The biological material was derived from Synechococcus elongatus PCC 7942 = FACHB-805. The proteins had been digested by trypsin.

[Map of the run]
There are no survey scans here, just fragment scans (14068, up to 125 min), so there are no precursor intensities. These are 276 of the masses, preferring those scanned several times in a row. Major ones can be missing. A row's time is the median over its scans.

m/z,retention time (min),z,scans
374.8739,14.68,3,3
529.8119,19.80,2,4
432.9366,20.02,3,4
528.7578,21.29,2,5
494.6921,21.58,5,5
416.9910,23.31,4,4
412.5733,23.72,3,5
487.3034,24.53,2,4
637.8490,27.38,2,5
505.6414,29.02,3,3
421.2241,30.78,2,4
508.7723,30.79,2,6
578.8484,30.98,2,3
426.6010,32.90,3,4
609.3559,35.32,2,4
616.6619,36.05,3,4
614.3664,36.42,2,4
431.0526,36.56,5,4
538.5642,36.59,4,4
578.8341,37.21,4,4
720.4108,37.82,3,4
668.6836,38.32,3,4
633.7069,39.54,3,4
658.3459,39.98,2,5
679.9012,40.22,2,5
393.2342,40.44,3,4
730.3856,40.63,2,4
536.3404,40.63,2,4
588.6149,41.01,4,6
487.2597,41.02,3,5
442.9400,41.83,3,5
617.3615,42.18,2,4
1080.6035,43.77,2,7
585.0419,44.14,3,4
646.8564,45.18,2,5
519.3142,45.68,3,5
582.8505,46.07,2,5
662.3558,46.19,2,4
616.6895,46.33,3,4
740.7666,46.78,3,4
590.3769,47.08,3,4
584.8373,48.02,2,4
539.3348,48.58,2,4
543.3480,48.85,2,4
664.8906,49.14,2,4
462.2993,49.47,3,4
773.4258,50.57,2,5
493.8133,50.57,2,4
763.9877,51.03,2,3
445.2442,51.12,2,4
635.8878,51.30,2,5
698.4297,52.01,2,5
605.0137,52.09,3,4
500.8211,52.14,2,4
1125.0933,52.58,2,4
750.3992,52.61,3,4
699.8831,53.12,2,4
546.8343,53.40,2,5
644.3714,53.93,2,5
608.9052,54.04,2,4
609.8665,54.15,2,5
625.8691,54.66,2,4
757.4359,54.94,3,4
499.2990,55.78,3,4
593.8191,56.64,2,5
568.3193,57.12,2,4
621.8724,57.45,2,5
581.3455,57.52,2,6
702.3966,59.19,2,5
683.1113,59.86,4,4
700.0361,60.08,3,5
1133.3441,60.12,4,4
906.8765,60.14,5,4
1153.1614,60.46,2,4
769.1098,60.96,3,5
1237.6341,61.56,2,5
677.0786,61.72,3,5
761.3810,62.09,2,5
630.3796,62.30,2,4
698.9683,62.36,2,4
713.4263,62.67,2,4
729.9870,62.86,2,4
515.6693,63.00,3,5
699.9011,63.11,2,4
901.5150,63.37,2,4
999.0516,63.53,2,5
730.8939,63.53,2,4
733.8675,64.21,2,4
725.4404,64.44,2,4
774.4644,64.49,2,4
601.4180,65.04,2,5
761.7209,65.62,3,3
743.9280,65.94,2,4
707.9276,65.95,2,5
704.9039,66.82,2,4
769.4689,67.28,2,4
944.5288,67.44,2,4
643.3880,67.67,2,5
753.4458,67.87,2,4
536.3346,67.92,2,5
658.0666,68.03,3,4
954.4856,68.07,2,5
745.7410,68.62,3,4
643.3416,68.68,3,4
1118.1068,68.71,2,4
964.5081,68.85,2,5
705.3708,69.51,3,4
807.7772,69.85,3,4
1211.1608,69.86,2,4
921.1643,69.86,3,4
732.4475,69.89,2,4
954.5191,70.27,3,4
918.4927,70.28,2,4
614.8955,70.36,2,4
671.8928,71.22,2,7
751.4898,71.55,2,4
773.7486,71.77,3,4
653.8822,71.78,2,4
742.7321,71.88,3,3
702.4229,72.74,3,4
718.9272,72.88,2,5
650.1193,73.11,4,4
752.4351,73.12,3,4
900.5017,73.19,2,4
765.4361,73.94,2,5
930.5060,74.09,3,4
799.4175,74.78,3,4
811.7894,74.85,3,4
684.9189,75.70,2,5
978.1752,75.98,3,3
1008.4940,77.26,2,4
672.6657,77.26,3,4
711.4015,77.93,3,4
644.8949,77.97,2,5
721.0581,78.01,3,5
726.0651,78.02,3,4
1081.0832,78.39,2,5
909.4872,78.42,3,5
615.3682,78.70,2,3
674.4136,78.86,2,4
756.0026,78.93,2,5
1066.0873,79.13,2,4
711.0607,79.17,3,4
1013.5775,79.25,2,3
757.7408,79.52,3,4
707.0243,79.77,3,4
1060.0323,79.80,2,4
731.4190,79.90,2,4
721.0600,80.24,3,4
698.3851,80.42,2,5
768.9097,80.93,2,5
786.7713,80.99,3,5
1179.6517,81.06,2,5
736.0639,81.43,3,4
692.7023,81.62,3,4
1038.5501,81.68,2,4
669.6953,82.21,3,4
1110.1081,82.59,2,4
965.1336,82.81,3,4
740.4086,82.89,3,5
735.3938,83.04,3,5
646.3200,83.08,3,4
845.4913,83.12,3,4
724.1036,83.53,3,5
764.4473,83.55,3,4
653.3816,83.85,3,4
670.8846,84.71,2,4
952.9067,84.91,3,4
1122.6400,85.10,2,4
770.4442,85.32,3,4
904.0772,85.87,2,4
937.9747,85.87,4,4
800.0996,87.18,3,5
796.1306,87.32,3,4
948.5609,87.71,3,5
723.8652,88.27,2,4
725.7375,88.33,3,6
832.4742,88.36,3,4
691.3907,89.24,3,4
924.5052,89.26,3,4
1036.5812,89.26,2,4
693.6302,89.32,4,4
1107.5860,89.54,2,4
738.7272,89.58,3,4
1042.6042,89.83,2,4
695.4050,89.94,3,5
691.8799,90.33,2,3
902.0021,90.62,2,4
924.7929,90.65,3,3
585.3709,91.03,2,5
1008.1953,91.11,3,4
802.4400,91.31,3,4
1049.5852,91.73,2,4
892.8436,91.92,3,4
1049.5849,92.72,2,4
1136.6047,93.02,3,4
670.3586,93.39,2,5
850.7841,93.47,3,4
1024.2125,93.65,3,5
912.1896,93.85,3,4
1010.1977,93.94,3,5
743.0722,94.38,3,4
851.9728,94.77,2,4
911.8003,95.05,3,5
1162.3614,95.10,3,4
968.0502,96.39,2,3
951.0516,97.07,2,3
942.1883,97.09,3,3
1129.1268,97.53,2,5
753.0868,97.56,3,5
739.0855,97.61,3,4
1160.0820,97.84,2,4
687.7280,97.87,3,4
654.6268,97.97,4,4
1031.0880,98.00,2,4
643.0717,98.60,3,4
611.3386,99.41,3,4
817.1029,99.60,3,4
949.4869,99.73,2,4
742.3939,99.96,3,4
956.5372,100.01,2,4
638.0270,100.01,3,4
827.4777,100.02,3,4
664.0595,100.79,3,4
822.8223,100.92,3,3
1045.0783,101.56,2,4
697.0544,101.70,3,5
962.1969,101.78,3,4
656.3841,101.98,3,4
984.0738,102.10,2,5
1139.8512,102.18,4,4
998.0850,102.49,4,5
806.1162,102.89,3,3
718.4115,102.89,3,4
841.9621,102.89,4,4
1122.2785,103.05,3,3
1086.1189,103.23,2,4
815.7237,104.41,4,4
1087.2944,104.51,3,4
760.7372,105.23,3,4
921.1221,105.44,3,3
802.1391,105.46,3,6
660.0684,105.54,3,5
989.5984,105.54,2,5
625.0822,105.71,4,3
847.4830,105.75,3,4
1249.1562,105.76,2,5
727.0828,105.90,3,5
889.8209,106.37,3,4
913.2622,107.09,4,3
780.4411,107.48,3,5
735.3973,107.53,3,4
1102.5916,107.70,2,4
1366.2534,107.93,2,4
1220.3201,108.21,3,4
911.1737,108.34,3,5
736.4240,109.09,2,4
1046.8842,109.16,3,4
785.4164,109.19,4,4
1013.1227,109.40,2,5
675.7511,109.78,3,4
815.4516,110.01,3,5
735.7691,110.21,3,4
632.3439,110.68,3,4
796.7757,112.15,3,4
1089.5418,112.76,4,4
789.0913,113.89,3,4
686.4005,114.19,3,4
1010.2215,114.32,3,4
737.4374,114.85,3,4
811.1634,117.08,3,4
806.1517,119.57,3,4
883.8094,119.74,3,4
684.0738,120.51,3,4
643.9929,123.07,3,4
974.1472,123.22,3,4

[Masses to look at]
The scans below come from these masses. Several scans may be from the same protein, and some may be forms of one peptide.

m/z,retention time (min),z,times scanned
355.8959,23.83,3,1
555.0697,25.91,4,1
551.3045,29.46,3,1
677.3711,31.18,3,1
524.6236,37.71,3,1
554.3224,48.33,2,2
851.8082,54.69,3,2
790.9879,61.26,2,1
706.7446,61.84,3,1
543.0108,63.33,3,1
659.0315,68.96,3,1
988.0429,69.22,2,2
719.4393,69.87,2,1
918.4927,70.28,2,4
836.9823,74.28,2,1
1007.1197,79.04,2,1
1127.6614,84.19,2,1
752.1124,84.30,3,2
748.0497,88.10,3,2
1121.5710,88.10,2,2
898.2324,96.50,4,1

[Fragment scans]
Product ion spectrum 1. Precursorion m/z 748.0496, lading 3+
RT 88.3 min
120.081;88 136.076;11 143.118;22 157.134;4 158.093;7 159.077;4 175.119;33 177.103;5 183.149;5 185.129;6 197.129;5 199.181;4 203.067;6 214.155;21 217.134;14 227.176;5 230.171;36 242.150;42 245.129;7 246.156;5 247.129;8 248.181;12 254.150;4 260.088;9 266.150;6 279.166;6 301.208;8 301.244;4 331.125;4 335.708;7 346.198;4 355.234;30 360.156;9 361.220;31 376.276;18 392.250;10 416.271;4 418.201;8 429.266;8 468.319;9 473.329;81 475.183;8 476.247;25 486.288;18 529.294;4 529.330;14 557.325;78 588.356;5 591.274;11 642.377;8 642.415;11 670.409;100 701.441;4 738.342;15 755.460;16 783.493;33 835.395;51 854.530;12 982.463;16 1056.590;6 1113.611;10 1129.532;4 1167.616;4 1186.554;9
Likeliest peptide: [TMT6plex]-AQGAILASDGFFPFDDSVR
Certainty: confident, 99%
From: Bifunctional purine biosynthesis protein PurH (purH, Q31R91)
Fragment matches: 120.08: imm. F; 157.13: int. AI-28; 158.09: y1-17; 159.08: int. AS; 175.12: y1; 185.13: int. AI; 199.18: int. IL-28; 203.07: int. SD; 217.13: int. FP-28; 227.18: int. IL; 230.17: tag ion; 242.15: int. GAI; 245.13: int. FP; 260.09: int. SDG; 301.21: b1; 331.13: int. ASDG; 355.23: int. GAIL; 360.16: int. PFD; 361.22: y3; 418.20: y7^2+; 429.27: b2; 475.18: int. PFDD; 476.25: y4; 486.29: b3; 529.33: a4; 557.33: b4; 591.27: y5; 642.42: a5; 670.41: b5; 738.34: y6; 783.49: b6; 835.40: y7; 854.53: b7; 982.46: y8; 1056.59: b9; 1113.61: b10; 1129.53: y9; 1186.55: y10

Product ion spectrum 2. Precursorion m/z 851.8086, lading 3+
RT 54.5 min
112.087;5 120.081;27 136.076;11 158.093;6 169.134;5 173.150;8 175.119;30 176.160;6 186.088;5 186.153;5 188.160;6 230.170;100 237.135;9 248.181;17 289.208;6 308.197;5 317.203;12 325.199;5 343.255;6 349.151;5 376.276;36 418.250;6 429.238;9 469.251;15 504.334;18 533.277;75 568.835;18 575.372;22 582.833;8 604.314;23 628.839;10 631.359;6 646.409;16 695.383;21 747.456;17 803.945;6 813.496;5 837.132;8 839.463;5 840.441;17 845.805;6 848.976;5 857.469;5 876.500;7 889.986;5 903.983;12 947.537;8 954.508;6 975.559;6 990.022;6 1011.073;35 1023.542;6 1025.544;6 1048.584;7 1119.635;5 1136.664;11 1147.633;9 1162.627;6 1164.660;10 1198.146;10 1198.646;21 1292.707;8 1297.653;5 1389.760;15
Likeliest peptide: [TMT6plex]-STDAPRPPLPPFTAETAAQK[TMT6plex]
Certainty: confident, 99%
From: Uncharacterized protein (Synpcc7942_1039, Q31PF0)
Fragment matches: 112.09: imm. R-17; 120.08: imm. F; 230.17: tag ion; 289.21: a1; 308.20: int. PPL; 317.20: b1; 325.20: int. APR; 376.28: y1; 418.25: b2; 429.24: b6^2+; 469.25: b7-17^2+; 504.33: y2; 533.28: b3; 575.37: y3; 582.83: b9^2+; 604.31: b4; 631.36: b10^2+; 646.41: y4; 695.38: y11^2+; 747.46: y5; 803.95: b13^2+; 839.46: b14^2+; 840.44: b6-17; 845.81: precursor-18^3+; 848.98: y14^2+; 857.47: b6; 876.50: y6; 903.98: b15^2+; 947.54: y7; 975.56: y16^2+; 990.02: b17^2+; 1011.07: y17^2+; 1025.54: b18^2+; 1048.58: y8; 1136.66: a9; 1147.63: b9-17; 1164.66: b9; 1292.71: y10; 1389.76: y11

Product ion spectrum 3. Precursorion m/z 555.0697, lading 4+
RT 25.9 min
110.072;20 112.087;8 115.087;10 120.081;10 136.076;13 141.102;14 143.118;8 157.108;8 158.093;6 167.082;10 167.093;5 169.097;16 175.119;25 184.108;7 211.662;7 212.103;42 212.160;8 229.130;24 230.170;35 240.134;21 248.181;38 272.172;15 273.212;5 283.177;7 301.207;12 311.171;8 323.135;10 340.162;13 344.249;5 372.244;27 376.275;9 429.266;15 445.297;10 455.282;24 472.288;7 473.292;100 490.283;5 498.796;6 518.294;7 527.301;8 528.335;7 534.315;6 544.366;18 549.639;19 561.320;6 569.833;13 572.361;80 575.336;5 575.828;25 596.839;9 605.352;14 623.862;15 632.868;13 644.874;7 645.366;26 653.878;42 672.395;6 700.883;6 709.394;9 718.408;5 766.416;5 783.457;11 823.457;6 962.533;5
Likeliest peptide: [TMT6plex]-AATVPNQPAAAPARPFRPR
Certainty: confident, 99%
From: Phosphate transport system permease protein PstA (Synpcc7942_2442, Q31KE7)
Fragment matches: 112.09: imm. R-17; 120.08: imm. F; 141.10: int. PA-28; 157.11: y1-18; 158.09: y1-17; 169.10: int. PA; 175.12: y1; 184.11: int. PN-28; 212.10: int. PN; 230.17: tag ion; 240.13: int. PAA; 272.17: y2; 273.21: a1; 301.21: b1; 311.17: int. VPN; 340.16: int. PNQ; 344.25: a2; 372.24: b2; 445.30: a3; 455.28: b3-18; 473.29: b3; 490.28: y8-17^2+; 498.80: y8^2+; 534.32: y9^2+; 544.37: a4; 561.32: y10-17^2+; 569.83: y10^2+; 572.36: b4; 575.34: y4; 596.84: y11-17^2+; 605.35: y11^2+; 645.37: y12-17^2+; 653.88: y12^2+; 672.40: y5; 709.39: y13-17^2+; 783.46: b6; 823.46: y15^2+

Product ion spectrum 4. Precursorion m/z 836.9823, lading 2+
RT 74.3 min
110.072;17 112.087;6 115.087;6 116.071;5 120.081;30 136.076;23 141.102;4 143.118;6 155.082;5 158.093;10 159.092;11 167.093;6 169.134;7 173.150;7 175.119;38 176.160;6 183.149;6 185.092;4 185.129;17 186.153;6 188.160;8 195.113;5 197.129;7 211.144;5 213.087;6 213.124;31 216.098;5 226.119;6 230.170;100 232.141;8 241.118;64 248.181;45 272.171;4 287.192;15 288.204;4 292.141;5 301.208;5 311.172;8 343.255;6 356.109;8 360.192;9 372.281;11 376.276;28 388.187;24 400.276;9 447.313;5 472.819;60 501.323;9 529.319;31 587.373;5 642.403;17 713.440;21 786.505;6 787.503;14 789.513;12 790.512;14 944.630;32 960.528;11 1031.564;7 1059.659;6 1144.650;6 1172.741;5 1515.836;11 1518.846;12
Likeliest peptide: [TMT6plex]-GLELAPVNFGGTLR
Certainty: confident, 99%
From: Uncharacterized protein (Synpcc7942_2037, Q31LK2)
Fragment matches: 112.09: imm. R-17; 120.08: imm. F; 158.09: y1-17; 175.12: y1; 216.10: int. GGT; 230.17: tag ion; 287.19: b1; 288.20: y2; 311.17: int. PVN; 372.28: a2; 400.28: b2; 501.32: a3; 529.32: b3; 642.40: b4; 713.44: b5; 960.53: y9; 1031.56: y10; 1144.65: y11

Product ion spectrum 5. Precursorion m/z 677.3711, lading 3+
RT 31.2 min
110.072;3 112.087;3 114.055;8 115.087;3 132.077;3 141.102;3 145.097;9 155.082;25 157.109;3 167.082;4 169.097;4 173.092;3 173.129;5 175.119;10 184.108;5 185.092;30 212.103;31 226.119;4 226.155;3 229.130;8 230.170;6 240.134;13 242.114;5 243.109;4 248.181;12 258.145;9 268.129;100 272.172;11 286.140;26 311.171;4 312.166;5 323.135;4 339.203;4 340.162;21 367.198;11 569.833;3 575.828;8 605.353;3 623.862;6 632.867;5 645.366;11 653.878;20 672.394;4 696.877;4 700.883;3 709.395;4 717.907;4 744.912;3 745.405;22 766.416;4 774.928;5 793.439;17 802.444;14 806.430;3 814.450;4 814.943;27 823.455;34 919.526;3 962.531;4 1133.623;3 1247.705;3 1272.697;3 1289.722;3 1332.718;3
Compared with scan 3, the neutral mass is about 187.16 Da lighter. Recurring here: scan 3's y1, y2, y5, y10^2+, y11^2+, y12^2+ and y15^2+. Moved by the same mass: scan 3's b2 to 185.09, b3 to 286.14.
Likeliest peptide: [Acetyl]-AATVPNQPAAAPARPFRPR
Certainty: confident, 99%
From: Phosphate transport system permease protein PstA (Synpcc7942_2442, Q31KE7)
Fragment matches: 112.09: imm. R-17; 114.06: b1; 141.10: int. PA-28; 145.10: int. AT-28; 155.08: int. AT-18; 157.11: y1-18; 167.08: b2-18; 169.10: int. PA; 173.09: int. AT; 175.12: y1; 184.11: int. PN-28; 185.09: b2; 212.10: int. PN; 226.12: int. QP; 240.13: int. PAA; 243.11: int. NQ; 258.15: a3; 268.13: b3-18; 272.17: y2; 286.14: b3; 311.17: int. VPN; 340.16: int. PNQ; 367.20: b4-18; 569.83: y10^2+; 605.35: y11^2+; 645.37: y12-17^2+; 653.88: y12^2+; 672.39: y5; 709.40: y13-17^2+; 717.91: y13^2+; 766.42: y14-17^2+; 774.93: y14^2+; 814.94: y15-17^2+; 823.46: y15^2+; 1289.72: y12-17

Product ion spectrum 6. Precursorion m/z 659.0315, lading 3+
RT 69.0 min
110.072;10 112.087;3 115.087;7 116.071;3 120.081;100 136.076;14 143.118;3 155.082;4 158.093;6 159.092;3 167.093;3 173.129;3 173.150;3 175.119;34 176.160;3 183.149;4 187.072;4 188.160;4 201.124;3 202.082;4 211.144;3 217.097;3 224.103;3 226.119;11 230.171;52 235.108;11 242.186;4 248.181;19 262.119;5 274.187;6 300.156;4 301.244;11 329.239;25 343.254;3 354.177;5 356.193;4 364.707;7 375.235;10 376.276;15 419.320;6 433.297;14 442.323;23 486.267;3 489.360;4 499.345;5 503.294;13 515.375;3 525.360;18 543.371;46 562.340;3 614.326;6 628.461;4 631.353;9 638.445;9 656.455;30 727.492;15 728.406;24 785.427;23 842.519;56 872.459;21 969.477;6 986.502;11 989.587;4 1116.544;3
Likeliest peptide: [TMT6plex]-VLTLADFNSGPQQTVR
Certainty: confident, 99%
From: Bifunctional purine biosynthesis protein PurH (purH, Q31R91)
Fragment matches: 112.09: imm. R-17; 120.08: imm. F; 155.08: int. GP; 158.09: y1-17; 173.13: int. TV-28; 175.12: y1; 187.07: int. AD; 201.12: int. TV; 202.08: int. NS; 226.12: int. PQ; 230.17: tag ion; 262.12: int. FN; 274.19: y2; 300.16: int. LAD; 301.24: a1; 329.24: b1; 354.18: int. PQQ; 356.19: y6-17^2+; 364.71: y6^2+; 375.24: y3; 442.32: b2; 486.27: y4-17; 503.29: y4; 515.38: a3; 525.36: b3-18; 543.37: b3; 614.33: y5-17; 628.46: a4; 631.35: y5; 638.45: b4-18; 656.46: b4; 727.49: b5; 728.41: y6; 785.43: y7; 842.52: b6; 872.46: y8; 969.48: y9-17; 986.50: y9; 989.59: b7; 1116.54: y10-17

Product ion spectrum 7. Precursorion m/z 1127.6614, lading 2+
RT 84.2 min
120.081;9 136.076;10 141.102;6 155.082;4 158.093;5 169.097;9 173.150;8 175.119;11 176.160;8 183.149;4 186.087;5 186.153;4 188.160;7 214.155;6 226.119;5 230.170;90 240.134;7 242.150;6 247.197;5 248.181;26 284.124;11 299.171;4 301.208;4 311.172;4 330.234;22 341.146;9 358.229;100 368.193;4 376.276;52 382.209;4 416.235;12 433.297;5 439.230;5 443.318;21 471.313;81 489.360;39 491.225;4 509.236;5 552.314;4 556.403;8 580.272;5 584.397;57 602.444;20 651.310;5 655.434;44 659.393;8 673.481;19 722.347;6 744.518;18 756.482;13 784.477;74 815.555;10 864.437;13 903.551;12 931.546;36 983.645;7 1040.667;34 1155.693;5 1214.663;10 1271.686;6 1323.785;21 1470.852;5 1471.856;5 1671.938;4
Likeliest peptide: [TMT6plex]-QIIAEFPADGPAAAAILK[TMT6plex]
Certainty: confident, 99%
From: Bifunctional purine biosynthesis protein PurH (purH, Q31R91)
Fragment matches: 120.08: imm. F; 141.10: int. PA-28; 155.08: int. GP; 169.10: int. PA; 226.12: int. GPA; 230.17: tag ion; 240.13: int. PAA; 284.12: int. PAD; 311.17: int. PAAA; 330.23: a1; 341.15: int. PADG; 358.23: b1; 376.28: y1; 382.21: int. PAAAA; 443.32: a2; 471.31: b2; 489.36: y2; 509.24: int. PADGPA; 556.40: a3; 584.40: b3; 602.44: y3; 655.43: b4; 673.48: y4; 744.52: y5; 756.48: a5; 784.48: b5; 815.56: y6; 903.55: a6; 931.55: b6; 983.65: y8; 1040.67: y9; 1155.69: y10; 1214.66: b9; 1271.69: b10; 1323.79: y12; 1470.85: y13; 1471.86: y13 isotope

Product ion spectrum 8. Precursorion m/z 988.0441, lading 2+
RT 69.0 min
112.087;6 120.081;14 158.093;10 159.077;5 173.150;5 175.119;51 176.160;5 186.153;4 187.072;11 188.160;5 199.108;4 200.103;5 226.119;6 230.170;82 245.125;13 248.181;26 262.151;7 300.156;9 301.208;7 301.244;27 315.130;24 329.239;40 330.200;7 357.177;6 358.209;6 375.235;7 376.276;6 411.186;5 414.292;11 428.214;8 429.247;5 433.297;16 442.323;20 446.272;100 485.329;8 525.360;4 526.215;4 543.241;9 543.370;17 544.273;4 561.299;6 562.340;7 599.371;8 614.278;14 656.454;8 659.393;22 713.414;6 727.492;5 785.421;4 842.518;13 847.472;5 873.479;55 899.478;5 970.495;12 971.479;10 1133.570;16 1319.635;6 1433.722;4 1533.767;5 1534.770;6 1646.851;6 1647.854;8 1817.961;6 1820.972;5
Same neutral mass as scan 6, at another charge and at about the same time. Shared peaks include scan 6's b2, b3, b4, b5, b6, y1, y3 and y7.
Likeliest peptide: [TMT6plex]-VLTLADFNSGPQQTVR
Certainty: confident, 99%
From: Bifunctional purine biosynthesis protein PurH (purH, Q31R91)
Fragment matches: 112.09: imm. R-17; 120.08: imm. F; 158.09: y1-17; 175.12: y1; 230.17: tag ion; 300.16: int. LAD; 301.24: a1; 329.24: b1; 358.21: y3-17; 375.24: y3; 442.32: b2; 525.36: b3-18; 543.37: b3; 656.45: b4; 727.49: b5; 785.42: y7; 842.52: b6; 1133.57: y10; 1319.64: y12; 1533.77: y14; 1534.77: y14 isotope; 1646.85: y15; 1647.85: y15 isotope

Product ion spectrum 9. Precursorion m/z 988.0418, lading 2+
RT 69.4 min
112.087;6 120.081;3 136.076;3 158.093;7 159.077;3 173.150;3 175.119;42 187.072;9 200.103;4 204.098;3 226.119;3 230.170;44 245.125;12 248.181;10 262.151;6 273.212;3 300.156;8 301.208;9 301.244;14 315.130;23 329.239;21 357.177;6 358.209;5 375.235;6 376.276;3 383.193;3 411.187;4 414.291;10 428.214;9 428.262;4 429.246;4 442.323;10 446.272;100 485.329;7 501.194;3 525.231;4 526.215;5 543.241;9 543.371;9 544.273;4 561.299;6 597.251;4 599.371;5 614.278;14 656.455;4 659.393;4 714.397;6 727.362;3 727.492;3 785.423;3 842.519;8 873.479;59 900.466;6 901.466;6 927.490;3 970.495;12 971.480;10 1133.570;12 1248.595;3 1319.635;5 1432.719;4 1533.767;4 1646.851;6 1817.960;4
The same neutral mass as scan 6, in a different charge state and at about the same time. The peaks in common include that scan's b2, b3, b4, b5, b6, y1, y3 and y7.
Likeliest peptide: [TMT6plex]-VLTLADFNSGPQQTVR
Certainty: confident, 99%
From: Bifunctional purine biosynthesis protein PurH (purH, Q31R91)
Fragment matches: 112.09: imm. R-17; 120.08: imm. F; 158.09: y1-17; 175.12: y1; 230.17: tag ion; 300.16: int. LAD; 301.24: a1; 329.24: b1; 358.21: y3-17; 375.24: y3; 442.32: b2; 543.37: b3; 656.46: b4; 727.49: b5; 785.42: y7; 842.52: b6; 1133.57: y10; 1248.60: y11; 1319.64: y12; 1432.72: y13; 1533.77: y14; 1646.85: y15

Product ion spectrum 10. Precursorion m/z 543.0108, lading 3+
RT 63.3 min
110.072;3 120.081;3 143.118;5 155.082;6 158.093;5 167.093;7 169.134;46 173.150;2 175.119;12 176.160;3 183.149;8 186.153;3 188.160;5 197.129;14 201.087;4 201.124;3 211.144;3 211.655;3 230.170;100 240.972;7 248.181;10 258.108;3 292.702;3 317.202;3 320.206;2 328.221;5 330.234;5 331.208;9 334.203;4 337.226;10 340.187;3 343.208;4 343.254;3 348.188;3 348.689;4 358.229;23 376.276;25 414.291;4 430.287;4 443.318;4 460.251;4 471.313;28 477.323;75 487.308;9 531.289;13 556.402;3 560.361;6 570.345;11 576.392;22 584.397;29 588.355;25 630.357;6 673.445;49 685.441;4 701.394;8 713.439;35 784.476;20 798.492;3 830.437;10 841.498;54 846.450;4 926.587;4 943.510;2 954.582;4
Likeliest peptide: [TMT6plex]-QLLEAGIPVTK[TMT6plex]
Certainty: confident, 99%
From: Bifunctional purine biosynthesis protein PurH (purH, Q31R91)
Fragment matches: 169.13: int. PV-28; 183.15: int. IP-28; 197.13: int. PV; 201.09: int. EA; 201.12: int. VT; 211.14: int. IP; 230.17: tag ion; 258.11: int. EAG; 328.22: y4-18^2+; 330.23: a1; 337.23: y4^2+; 358.23: b1; 376.28: y1; 443.32: a2; 471.31: b2; 477.32: y2; 556.40: a3; 570.35: y9-17^2+; 576.39: y3; 584.40: b3; 673.45: y4; 685.44: a4; 713.44: b4; 784.48: b5; 841.50: b6; 926.59: a7; 954.58: b7

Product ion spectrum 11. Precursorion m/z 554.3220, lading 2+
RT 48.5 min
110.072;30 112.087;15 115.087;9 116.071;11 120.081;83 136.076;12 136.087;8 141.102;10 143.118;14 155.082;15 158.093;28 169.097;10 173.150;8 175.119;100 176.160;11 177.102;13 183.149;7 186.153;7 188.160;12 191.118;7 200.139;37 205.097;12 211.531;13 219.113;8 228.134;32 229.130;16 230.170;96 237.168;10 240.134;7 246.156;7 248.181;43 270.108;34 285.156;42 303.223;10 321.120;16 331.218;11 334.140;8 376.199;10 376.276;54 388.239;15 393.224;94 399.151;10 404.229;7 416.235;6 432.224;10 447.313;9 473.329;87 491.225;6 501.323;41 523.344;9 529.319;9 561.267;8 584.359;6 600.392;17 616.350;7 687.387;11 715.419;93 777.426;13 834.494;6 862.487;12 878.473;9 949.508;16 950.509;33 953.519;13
Likeliest peptide: [TMT6plex]-TGLVDFAR
Certainty: confident, 99%
From: Bifunctional purine biosynthesis protein PurH (purH, Q31R91)
Fragment matches: 112.09: imm. R-17; 120.08: imm. F; 158.09: y1-17; 175.12: y1; 191.12: int. FA-28; 219.11: int. FA; 229.13: y2-17; 230.17: tag ion; 246.16: y2; 303.22: a1; 331.22: b1; 334.14: int. DFA; 376.20: y3-17; 388.24: b2; 393.22: y3; 473.33: a3; 491.23: y4-17; 501.32: b3; 600.39: b4; 715.42: b5; 777.43: y7; 834.49: a6; 862.49: b6

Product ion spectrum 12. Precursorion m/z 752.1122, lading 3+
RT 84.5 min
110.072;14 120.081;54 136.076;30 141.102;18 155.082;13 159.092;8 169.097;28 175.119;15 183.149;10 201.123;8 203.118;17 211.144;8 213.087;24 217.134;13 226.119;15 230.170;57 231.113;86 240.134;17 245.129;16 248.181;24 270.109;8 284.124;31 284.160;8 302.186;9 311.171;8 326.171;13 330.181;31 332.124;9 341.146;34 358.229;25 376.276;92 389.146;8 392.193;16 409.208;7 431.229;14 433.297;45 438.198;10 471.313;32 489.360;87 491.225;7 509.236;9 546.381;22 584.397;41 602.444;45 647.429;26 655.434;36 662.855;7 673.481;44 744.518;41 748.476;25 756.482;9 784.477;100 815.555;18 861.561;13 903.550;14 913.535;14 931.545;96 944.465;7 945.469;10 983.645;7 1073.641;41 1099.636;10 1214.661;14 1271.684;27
The same neutral mass as scan 7, in a different charge state and at about the same time. Shared peaks include scan 7's b10, y1, y2, y3, y4, y5, y6 and y8.
Likeliest peptide: [TMT6plex]-QIIAEFPADGPAAAAILK[TMT6plex]
Certainty: confident, 99%
From: Bifunctional purine biosynthesis protein PurH (purH, Q31R91)
Fragment matches: 120.08: imm. F; 141.10: int. PA-28; 155.08: int. GP; 169.10: int. PA; 217.13: int. FP-28; 226.12: int. GPA; 230.17: tag ion; 240.13: int. PAA; 245.13: int. FP; 270.11: int. DGP; 284.12: int. PAD; 311.17: int. PAAA; 341.15: int. PADG; 358.23: b1; 376.28: y1; 438.20: int. PADGP; 471.31: b2; 489.36: y2; 509.24: int. PADGPA; 584.40: b3; 602.44: y3; 655.43: b4; 673.48: y4; 744.52: y5; 756.48: a5; 784.48: b5; 815.56: y6; 903.55: a6; 913.54: b6-18; 931.55: b6; 983.65: y8; 1099.64: b8; 1214.66: b9; 1271.68: b10

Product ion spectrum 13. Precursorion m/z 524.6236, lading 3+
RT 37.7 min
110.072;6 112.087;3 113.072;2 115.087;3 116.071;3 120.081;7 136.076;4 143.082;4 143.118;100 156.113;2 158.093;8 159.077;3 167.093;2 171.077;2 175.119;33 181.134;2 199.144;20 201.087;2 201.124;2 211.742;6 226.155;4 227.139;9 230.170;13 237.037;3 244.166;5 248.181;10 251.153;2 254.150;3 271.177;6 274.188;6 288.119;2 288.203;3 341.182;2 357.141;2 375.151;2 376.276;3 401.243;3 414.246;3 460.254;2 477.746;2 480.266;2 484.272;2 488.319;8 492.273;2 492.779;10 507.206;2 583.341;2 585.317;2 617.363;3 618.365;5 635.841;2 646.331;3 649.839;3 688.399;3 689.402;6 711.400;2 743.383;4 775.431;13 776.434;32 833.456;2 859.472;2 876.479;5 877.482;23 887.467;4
Likeliest peptide: [TMT6plex]-DRVQTPWGEVR
Certainty: confident, 99%
From: Putative nickel insertion protein (Synpcc7942_2351, Q31KN8)
Fragment matches: 112.09: imm. R-17; 158.09: y1-17; 175.12: y1; 230.17: tag ion; 251.15: b2^2+; 274.19: y2; 460.25: y4; 477.75: y8-18^2+; 484.27: b2-17; 583.34: b3-17; 585.32: b8^2+; 646.33: y5; 649.84: b9^2+; 711.40: b4-17; 743.38: y6

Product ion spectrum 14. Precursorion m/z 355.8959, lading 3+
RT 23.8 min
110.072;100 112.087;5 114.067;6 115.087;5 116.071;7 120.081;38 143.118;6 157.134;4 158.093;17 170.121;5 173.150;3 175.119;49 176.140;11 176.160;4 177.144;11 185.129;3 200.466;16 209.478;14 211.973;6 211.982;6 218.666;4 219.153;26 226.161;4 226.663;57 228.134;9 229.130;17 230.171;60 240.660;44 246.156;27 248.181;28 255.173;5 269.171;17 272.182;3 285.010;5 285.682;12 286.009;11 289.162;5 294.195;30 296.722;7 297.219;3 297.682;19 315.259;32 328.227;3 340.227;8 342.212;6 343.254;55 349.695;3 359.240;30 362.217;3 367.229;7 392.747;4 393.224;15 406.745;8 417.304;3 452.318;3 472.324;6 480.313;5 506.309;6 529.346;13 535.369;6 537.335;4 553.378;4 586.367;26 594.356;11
Likeliest peptide: [TMT6plex]-IHGGILAR
Certainty: confident, 99%
From: Bifunctional purine biosynthesis protein PurH (purH, Q31R91)
Fragment matches: 110.07: imm. H; 112.09: imm. R-17; 157.13: int. LA-28; 158.09: y1-17; 175.12: y1; 185.13: int. LA; 228.13: int. GGI; 229.13: y2-17; 230.17: tag ion; 240.66: b2^2+; 246.16: y2; 269.17: b3^2+; 297.68: b4^2+; 315.26: a1; 342.21: y3-17; 343.25: b1; 359.24: y3; 362.22: y7^2+; 452.32: a2; 472.32: y4; 480.31: b2; 529.35: y5; 537.34: b3; 586.37: y6; 594.36: b4

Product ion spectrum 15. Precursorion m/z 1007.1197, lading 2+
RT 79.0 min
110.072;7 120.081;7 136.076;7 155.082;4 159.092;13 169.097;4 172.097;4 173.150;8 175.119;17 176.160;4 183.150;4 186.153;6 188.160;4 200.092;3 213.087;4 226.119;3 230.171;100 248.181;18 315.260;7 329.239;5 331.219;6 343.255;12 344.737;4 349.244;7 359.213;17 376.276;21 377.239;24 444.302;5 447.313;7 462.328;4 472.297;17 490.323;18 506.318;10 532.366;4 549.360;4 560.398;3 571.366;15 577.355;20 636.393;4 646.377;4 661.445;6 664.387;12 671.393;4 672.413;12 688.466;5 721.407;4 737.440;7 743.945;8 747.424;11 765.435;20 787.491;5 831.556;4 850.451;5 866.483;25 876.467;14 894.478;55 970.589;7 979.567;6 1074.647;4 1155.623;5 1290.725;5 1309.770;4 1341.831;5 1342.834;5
Likeliest peptide: [TMT6plex]-ELVTPTGAAIAVTLAK[TMT6plex]
Certainty: confident, 99%
From: Putative nickel insertion protein (Synpcc7942_2351, Q31KN8)
Fragment matches: 230.17: tag ion; 331.22: a1; 359.21: b1; 376.28: y1; 444.30: a2; 447.31: y2; 472.30: b2; 560.40: y3; 571.37: b3; 661.45: y4; 672.41: b4; 831.56: y6; 1341.83: y12; 1342.83: y12 isotope

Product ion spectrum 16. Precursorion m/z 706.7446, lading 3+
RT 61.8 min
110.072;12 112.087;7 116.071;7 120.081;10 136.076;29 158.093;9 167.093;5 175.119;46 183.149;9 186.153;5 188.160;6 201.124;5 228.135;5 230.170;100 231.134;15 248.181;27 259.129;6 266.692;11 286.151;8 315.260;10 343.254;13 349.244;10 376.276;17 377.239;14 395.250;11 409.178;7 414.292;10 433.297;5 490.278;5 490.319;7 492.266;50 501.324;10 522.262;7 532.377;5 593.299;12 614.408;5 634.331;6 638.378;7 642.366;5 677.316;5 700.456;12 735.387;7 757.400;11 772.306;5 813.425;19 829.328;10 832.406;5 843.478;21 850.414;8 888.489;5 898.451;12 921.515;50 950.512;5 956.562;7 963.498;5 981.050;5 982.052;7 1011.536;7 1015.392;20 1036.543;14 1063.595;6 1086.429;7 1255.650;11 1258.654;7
Likeliest peptide: [TMT6plex]-IASINDLVISESDRK[TMT6plex]
Certainty: confident, 99%
From: Uncharacterized protein (Synpcc7942_1039, Q31PF0)
Fragment matches: 112.09: imm. R-17; 230.17: tag ion; 266.69: y2^2+; 315.26: a1; 343.25: b1; 376.28: y1; 414.29: b2; 501.32: b3; 532.38: y2; 614.41: b4; 638.38: y9^2+; 843.48: b6; 888.49: y14^2+; 950.51: y6; 956.56: b7; 1063.60: y7

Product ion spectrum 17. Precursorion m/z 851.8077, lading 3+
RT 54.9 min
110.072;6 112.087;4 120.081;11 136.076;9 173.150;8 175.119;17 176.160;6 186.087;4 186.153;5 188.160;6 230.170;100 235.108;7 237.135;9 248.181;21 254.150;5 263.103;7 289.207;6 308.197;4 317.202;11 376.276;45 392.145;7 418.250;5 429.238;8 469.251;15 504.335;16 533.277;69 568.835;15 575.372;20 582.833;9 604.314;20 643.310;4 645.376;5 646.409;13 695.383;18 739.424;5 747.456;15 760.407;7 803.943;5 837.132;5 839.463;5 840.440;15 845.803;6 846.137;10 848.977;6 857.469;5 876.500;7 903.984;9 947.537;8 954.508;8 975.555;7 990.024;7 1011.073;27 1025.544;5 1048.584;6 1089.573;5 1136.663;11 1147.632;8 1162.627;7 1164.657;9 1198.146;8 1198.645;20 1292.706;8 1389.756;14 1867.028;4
The same precursor as scan 2 and at about the same time. The peaks in common include scan 2's y7, y8, y10, y11, y11^2+, y14^2+, y16^2+ and y17^2+.
Likeliest peptide: [TMT6plex]-STDAPRPPLPPFTAETAAQK[TMT6plex]
Certainty: confident, 99%
From: Uncharacterized protein (Synpcc7942_1039, Q31PF0)
Fragment matches: 112.09: imm. R-17; 120.08: imm. F; 230.17: tag ion; 289.21: a1; 308.20: int. PPL; 317.20: b1; 376.28: y1; 418.25: b2; 429.24: b6^2+; 469.25: b7-17^2+; 504.34: y2; 533.28: b3; 575.37: y3; 582.83: b9^2+; 604.31: b4; 643.31: int. PPFTAE; 646.41: y4; 695.38: y11^2+; 747.46: y5; 803.94: b13^2+; 839.46: b14^2+; 840.44: b6-17; 845.80: precursor-18^3+; 846.14: precursor-17^3+; 848.98: y14^2+; 857.47: b6; 876.50: y6; 903.98: b15^2+; 947.54: y7; 975.56: y16^2+; 990.02: b17^2+; 1011.07: y17^2+; 1025.54: b18^2+; 1048.58: y8; 1089.57: b19^2+; 1136.66: a9; 1147.63: b9-17; 1164.66: b9; 1292.71: y10; 1389.76: y11

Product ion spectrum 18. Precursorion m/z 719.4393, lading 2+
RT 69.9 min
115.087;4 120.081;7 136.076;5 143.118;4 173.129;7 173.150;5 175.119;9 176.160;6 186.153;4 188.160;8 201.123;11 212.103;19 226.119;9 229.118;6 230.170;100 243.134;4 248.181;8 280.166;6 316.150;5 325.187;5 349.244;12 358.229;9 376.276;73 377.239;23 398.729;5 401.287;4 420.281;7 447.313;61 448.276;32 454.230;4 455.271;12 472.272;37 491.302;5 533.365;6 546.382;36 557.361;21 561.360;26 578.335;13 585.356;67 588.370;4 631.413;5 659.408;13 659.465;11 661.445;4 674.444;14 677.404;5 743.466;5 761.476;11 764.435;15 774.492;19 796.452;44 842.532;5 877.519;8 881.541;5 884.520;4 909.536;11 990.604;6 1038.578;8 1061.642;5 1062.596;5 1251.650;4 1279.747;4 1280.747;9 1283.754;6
Likeliest peptide: [TMT6plex]-FALLSVSDK[TMT6plex]
Certainty: confident, 99%
From: Bifunctional purine biosynthesis protein PurH (purH, Q31R91)
Fragment matches: 120.08: imm. F; 230.17: tag ion; 349.24: a1; 376.28: y1; 377.24: b1; 420.28: a2; 448.28: b2; 491.30: y2; 533.37: a3; 561.36: b3; 578.34: y3; 674.44: b4; 677.40: y4; 743.47: b5-18; 761.48: b5; 764.44: y5; 842.53: b6-18; 877.52: y6; 990.60: y7; 1061.64: y8; 1062.60: b8
Probably mixed in: [TMT6plex]-QNLPNLEGSSIDIVAK[TMT6plex] [z=3] - 447.31: y2; 472.27: b2; 546.38: y3; 585.36: b3; 659.47: y4; 774.49: y5; 796.45: b5; 909.54: b6; 1038.58: b7

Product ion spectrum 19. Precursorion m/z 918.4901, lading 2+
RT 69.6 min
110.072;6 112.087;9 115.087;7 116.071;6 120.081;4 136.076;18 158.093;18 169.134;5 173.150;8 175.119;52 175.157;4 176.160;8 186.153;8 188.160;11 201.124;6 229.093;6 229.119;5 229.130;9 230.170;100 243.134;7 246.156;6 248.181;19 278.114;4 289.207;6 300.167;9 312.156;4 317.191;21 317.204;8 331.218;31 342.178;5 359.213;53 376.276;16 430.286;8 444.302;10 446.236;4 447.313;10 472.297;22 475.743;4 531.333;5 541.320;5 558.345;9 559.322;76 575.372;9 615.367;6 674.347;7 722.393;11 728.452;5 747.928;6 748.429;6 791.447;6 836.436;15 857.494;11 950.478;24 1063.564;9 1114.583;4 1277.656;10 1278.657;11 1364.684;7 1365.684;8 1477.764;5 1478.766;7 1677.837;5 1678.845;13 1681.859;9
Likeliest peptide: [TMT6plex]-ELSYNNLVDLEAAR
Certainty: confident, 99%
From: Bifunctional purine biosynthesis protein PurH (purH, Q31R91)
Fragment matches: 112.09: imm. R-17; 136.08: imm. Y; 158.09: y1-17; 175.12: y1; 201.12: int. LS; 229.09: int. NN; 229.12: int. DL; 229.13: y2-17; 230.17: tag ion; 243.13: int. LE; 246.16: y2; 278.11: int. YN; 300.17: y3-17; 317.19: y3; 331.22: a1; 342.18: int. NNL; 359.21: b1; 444.30: a2; 446.24: y4; 472.30: b2; 531.33: a3; 541.32: b3-18; 674.35: y6; 722.39: b4; 836.44: b5; 950.48: b6; 1063.56: b7; 1114.58: y10; 1277.66: b9; 1278.66: b9 isotope; 1364.68: y12; 1365.68: y12 isotope; 1477.76: y13; 1478.77: y13 isotope
Probably mixed in: [TMT6plex]-SLQGLEIGRPVDGLALDTDQAK[TMT6plex] [z=3] - 376.28: y1; 430.29: b2; 447.31: y2; 558.35: b3; 575.37: y3; 615.37: b4; 728.45: b5; 791.45: y5; 857.49: b6

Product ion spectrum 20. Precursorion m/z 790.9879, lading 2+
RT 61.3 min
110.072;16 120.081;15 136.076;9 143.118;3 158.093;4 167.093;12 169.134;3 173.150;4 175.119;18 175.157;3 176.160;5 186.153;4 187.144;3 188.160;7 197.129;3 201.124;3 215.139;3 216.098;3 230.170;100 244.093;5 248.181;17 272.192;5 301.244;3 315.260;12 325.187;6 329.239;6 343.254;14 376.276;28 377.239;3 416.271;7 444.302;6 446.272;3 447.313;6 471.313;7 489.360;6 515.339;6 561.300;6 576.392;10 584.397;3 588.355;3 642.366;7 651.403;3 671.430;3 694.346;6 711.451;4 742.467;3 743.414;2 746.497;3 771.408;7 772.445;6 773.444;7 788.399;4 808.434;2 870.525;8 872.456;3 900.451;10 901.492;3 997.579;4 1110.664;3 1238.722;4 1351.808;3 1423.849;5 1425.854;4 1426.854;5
Likeliest peptide: [TMT6plex]-LQLSAQPVQVLR
Certainty: confident, 99%
From: Bifunctional purine biosynthesis protein PurH (purH, Q31R91)
Fragment matches: 158.09: y1-17; 175.12: y1; 230.17: tag ion; 315.26: a1; 343.25: b1; 471.31: b2; 584.40: b3; 671.43: b4; 711.45: y6; 742.47: b5; 870.53: b6; 997.58: y9; 1110.66: y10; 1238.72: y11

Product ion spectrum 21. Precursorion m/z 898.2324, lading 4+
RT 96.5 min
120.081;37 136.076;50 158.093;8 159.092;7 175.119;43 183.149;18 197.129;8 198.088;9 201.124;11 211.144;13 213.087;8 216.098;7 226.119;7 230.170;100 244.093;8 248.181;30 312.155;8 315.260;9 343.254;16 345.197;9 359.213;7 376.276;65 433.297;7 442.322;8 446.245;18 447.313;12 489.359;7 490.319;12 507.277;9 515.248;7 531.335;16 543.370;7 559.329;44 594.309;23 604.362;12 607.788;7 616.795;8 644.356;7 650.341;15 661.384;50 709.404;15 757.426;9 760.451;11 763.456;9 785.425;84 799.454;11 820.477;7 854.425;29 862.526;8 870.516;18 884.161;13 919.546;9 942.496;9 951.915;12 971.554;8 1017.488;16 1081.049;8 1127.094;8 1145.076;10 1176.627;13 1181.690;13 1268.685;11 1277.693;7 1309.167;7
Likeliest peptide: [TMT6plex]-NYSPYYNTIDDLK[TMT6plex]DQIVDLTVGNNK[TMT6plex]
Certainty: confident, 99%
From: Keratin, type I cytoskeletal 9 (KRT9, P35527, Homo sapiens) (or a close relative), a common contaminant
Fragment matches: 136.08: imm. Y; 230.17: tag ion; 376.28: y1; 490.32: y2; 507.28: b2; 594.31: b3; 604.36: y3; 644.36: y4-17; 661.38: y4; 760.45: y5; 854.43: b5; 1017.49: b6; 1081.05: b14^2+; 1145.08: b15^2+

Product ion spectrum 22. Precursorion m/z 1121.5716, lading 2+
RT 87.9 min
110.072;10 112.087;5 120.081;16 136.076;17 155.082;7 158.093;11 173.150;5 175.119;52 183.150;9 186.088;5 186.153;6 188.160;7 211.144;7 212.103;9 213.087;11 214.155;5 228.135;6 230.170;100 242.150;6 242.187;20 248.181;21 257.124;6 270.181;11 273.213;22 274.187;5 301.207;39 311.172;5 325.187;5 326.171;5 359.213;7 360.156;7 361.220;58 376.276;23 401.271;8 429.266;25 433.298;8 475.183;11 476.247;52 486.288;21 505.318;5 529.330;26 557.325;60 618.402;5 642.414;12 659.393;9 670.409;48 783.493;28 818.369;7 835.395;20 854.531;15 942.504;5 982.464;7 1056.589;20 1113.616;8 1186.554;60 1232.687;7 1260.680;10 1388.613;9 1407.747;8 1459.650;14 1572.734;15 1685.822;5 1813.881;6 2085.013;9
Same neutral mass as scan 1, in a different charge state and at about the same time. Shared peaks include that scan's b9, b10, y1, y3, y4, y7, y8 and y10.
Likeliest peptide: [TMT6plex]-AQGAILASDGFFPFDDSVR
Certainty: confident, 99%
From: Bifunctional purine biosynthesis protein PurH (purH, Q31R91)
Fragment matches: 112.09: imm. R-17; 120.08: imm. F; 158.09: y1-17; 175.12: y1; 186.09: int. QG; 230.17: tag ion; 242.15: int. GAI; 257.12: int. QGA; 273.21: a1; 274.19: y2; 301.21: b1; 360.16: int. PFD; 361.22: y3; 401.27: a2; 429.27: b2; 475.18: int. PFDD; 476.25: y4; 486.29: b3; 529.33: a4; 557.33: b4; 642.41: a5; 670.41: b5; 783.49: b6; 818.37: y7-17; 835.40: y7; 854.53: b7; 982.46: y8; 1056.59: b9; 1113.62: b10; 1186.55: y10; 1232.69: a11; 1260.68: b11; 1388.61: y12; 1407.75: b12; 1459.65: y13; 1572.73: y14; 1685.82: y15; 1813.88: y17

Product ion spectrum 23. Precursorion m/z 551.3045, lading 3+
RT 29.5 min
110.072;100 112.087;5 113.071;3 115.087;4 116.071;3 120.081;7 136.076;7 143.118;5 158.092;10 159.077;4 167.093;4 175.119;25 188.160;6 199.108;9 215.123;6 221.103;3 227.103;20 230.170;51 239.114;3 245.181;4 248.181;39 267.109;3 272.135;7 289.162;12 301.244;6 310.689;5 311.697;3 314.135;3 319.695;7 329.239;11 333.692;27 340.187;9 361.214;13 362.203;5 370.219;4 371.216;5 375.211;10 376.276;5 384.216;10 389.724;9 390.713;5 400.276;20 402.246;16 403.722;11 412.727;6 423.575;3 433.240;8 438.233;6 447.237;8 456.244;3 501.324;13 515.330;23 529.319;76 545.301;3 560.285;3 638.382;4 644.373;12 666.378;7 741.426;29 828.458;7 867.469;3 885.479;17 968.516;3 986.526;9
Likeliest peptide: [TMT6plex]-VAEHTGSPEILGGR
Certainty: confident, 99%
From: Bifunctional purine biosynthesis protein PurH (purH, Q31R91)
Fragment matches: 110.07: imm. H; 112.09: imm. R-17; 158.09: y1-17; 159.08: int. TG; 175.12: y1; 199.11: int. PE-28; 221.10: int. HT-18; 227.10: int. PE; 230.17: tag ion; 239.11: int. HT; 267.11: int. EH; 272.14: y3-17; 289.16: y3; 301.24: a1; 314.14: int. SPE; 329.24: b1; 333.69: b4^2+; 340.19: int. PEI; 371.22: y7^2+; 375.21: b5-18^2+; 384.22: b5^2+; 400.28: b2; 402.25: y4; 403.72: b6-18^2+; 412.73: b6^2+; 447.24: b7-18^2+; 456.24: b7^2+; 501.32: a3; 515.33: y5; 529.32: b3; 545.30: precursor-18^3+; 560.29: b9-18^2+; 638.38: a4; 644.37: y6; 666.38: b4; 741.43: y7; 828.46: y8; 867.47: y9-18; 885.48: y9; 968.52: y10-18; 986.53: y10

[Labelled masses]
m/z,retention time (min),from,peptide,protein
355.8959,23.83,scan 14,[TMT6plex]-IHGGILAR,purH
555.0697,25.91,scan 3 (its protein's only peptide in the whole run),[TMT6plex]-AATVPNQPAAAPARPFRPR,Phosphate transport system permease protein PstA (Q31KE7) (rests on one peptide)
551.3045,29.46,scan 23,[TMT6plex]-VAEHTGSPEILGGR,purH
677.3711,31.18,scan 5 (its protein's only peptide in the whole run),[Acetyl]-AATVPNQPAAAPARPFRPR,Phosphate transport system permease protein PstA (Q31KE7) (rests on one peptide)
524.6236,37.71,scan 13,[TMT6plex]-DRVQTPWGEVR,Synpcc7942_2351
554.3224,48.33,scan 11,[TMT6plex]-TGLVDFAR,purH
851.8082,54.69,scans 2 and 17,[TMT6plex]-STDAPRPPLPPFTAETAAQK[TMT6plex],Uncharacterized protein (Q31PF0)
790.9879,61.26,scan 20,[TMT6plex]-LQLSAQPVQVLR,purH
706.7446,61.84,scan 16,[TMT6plex]-IASINDLVISESDRK[TMT6plex],Uncharacterized protein (Q31PF0)
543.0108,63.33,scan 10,[TMT6plex]-QLLEAGIPVTK[TMT6plex],purH
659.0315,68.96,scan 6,[TMT6plex]-VLTLADFNSGPQQTVR,purH
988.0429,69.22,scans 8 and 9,[TMT6plex]-VLTLADFNSGPQQTVR,purH
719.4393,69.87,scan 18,[TMT6plex]-FALLSVSDK[TMT6plex],purH
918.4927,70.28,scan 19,[TMT6plex]-ELSYNNLVDLEAAR,purH
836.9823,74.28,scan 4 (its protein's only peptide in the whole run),[TMT6plex]-GLELAPVNFGGTLR,Uncharacterized protein (Q31LK2) (rests on one peptide)
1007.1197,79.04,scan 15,[TMT6plex]-ELVTPTGAAIAVTLAK[TMT6plex],Synpcc7942_2351
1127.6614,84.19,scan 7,[TMT6plex]-QIIAEFPADGPAAAAILK[TMT6plex],purH
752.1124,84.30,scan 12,[TMT6plex]-QIIAEFPADGPAAAAILK[TMT6plex],purH
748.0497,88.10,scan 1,[TMT6plex]-AQGAILASDGFFPFDDSVR,purH
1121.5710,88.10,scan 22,[TMT6plex]-AQGAILASDGFFPFDDSVR,purH
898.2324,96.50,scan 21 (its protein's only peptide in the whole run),[TMT6plex]-NYSPYYNTIDDLK[TMT6plex]DQIVDLTVGNNK[TMT6plex],"KRT9 of Homo sapiens (or a close relative), a contaminant (rests on one peptide)"

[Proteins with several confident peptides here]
- Scans 1, 6, 7, 8, 9, 10, 11, 12, 14, 18, 19, 20, 22 and 23: 10 peptides of Bifunctional purine biosynthesis protein PurH (purH, Q31R91). These scans cover residues 4-20, 39-63, 71-78, 203-214, 245-276, 352-367 and 452-470 of its 513 residues.
- Scans 2, 16 and 17: 2 peptides of Uncharacterized protein (Synpcc7942_1039, Q31PF0). These scans cover residues 2-21 and 124-138 of its 158 residues.
- Scans 13 and 15: 2 peptides of Putative nickel insertion protein (Synpcc7942_2351, Q31KN8). These scans cover residues 192-207 and 345-355 of its 402 residues.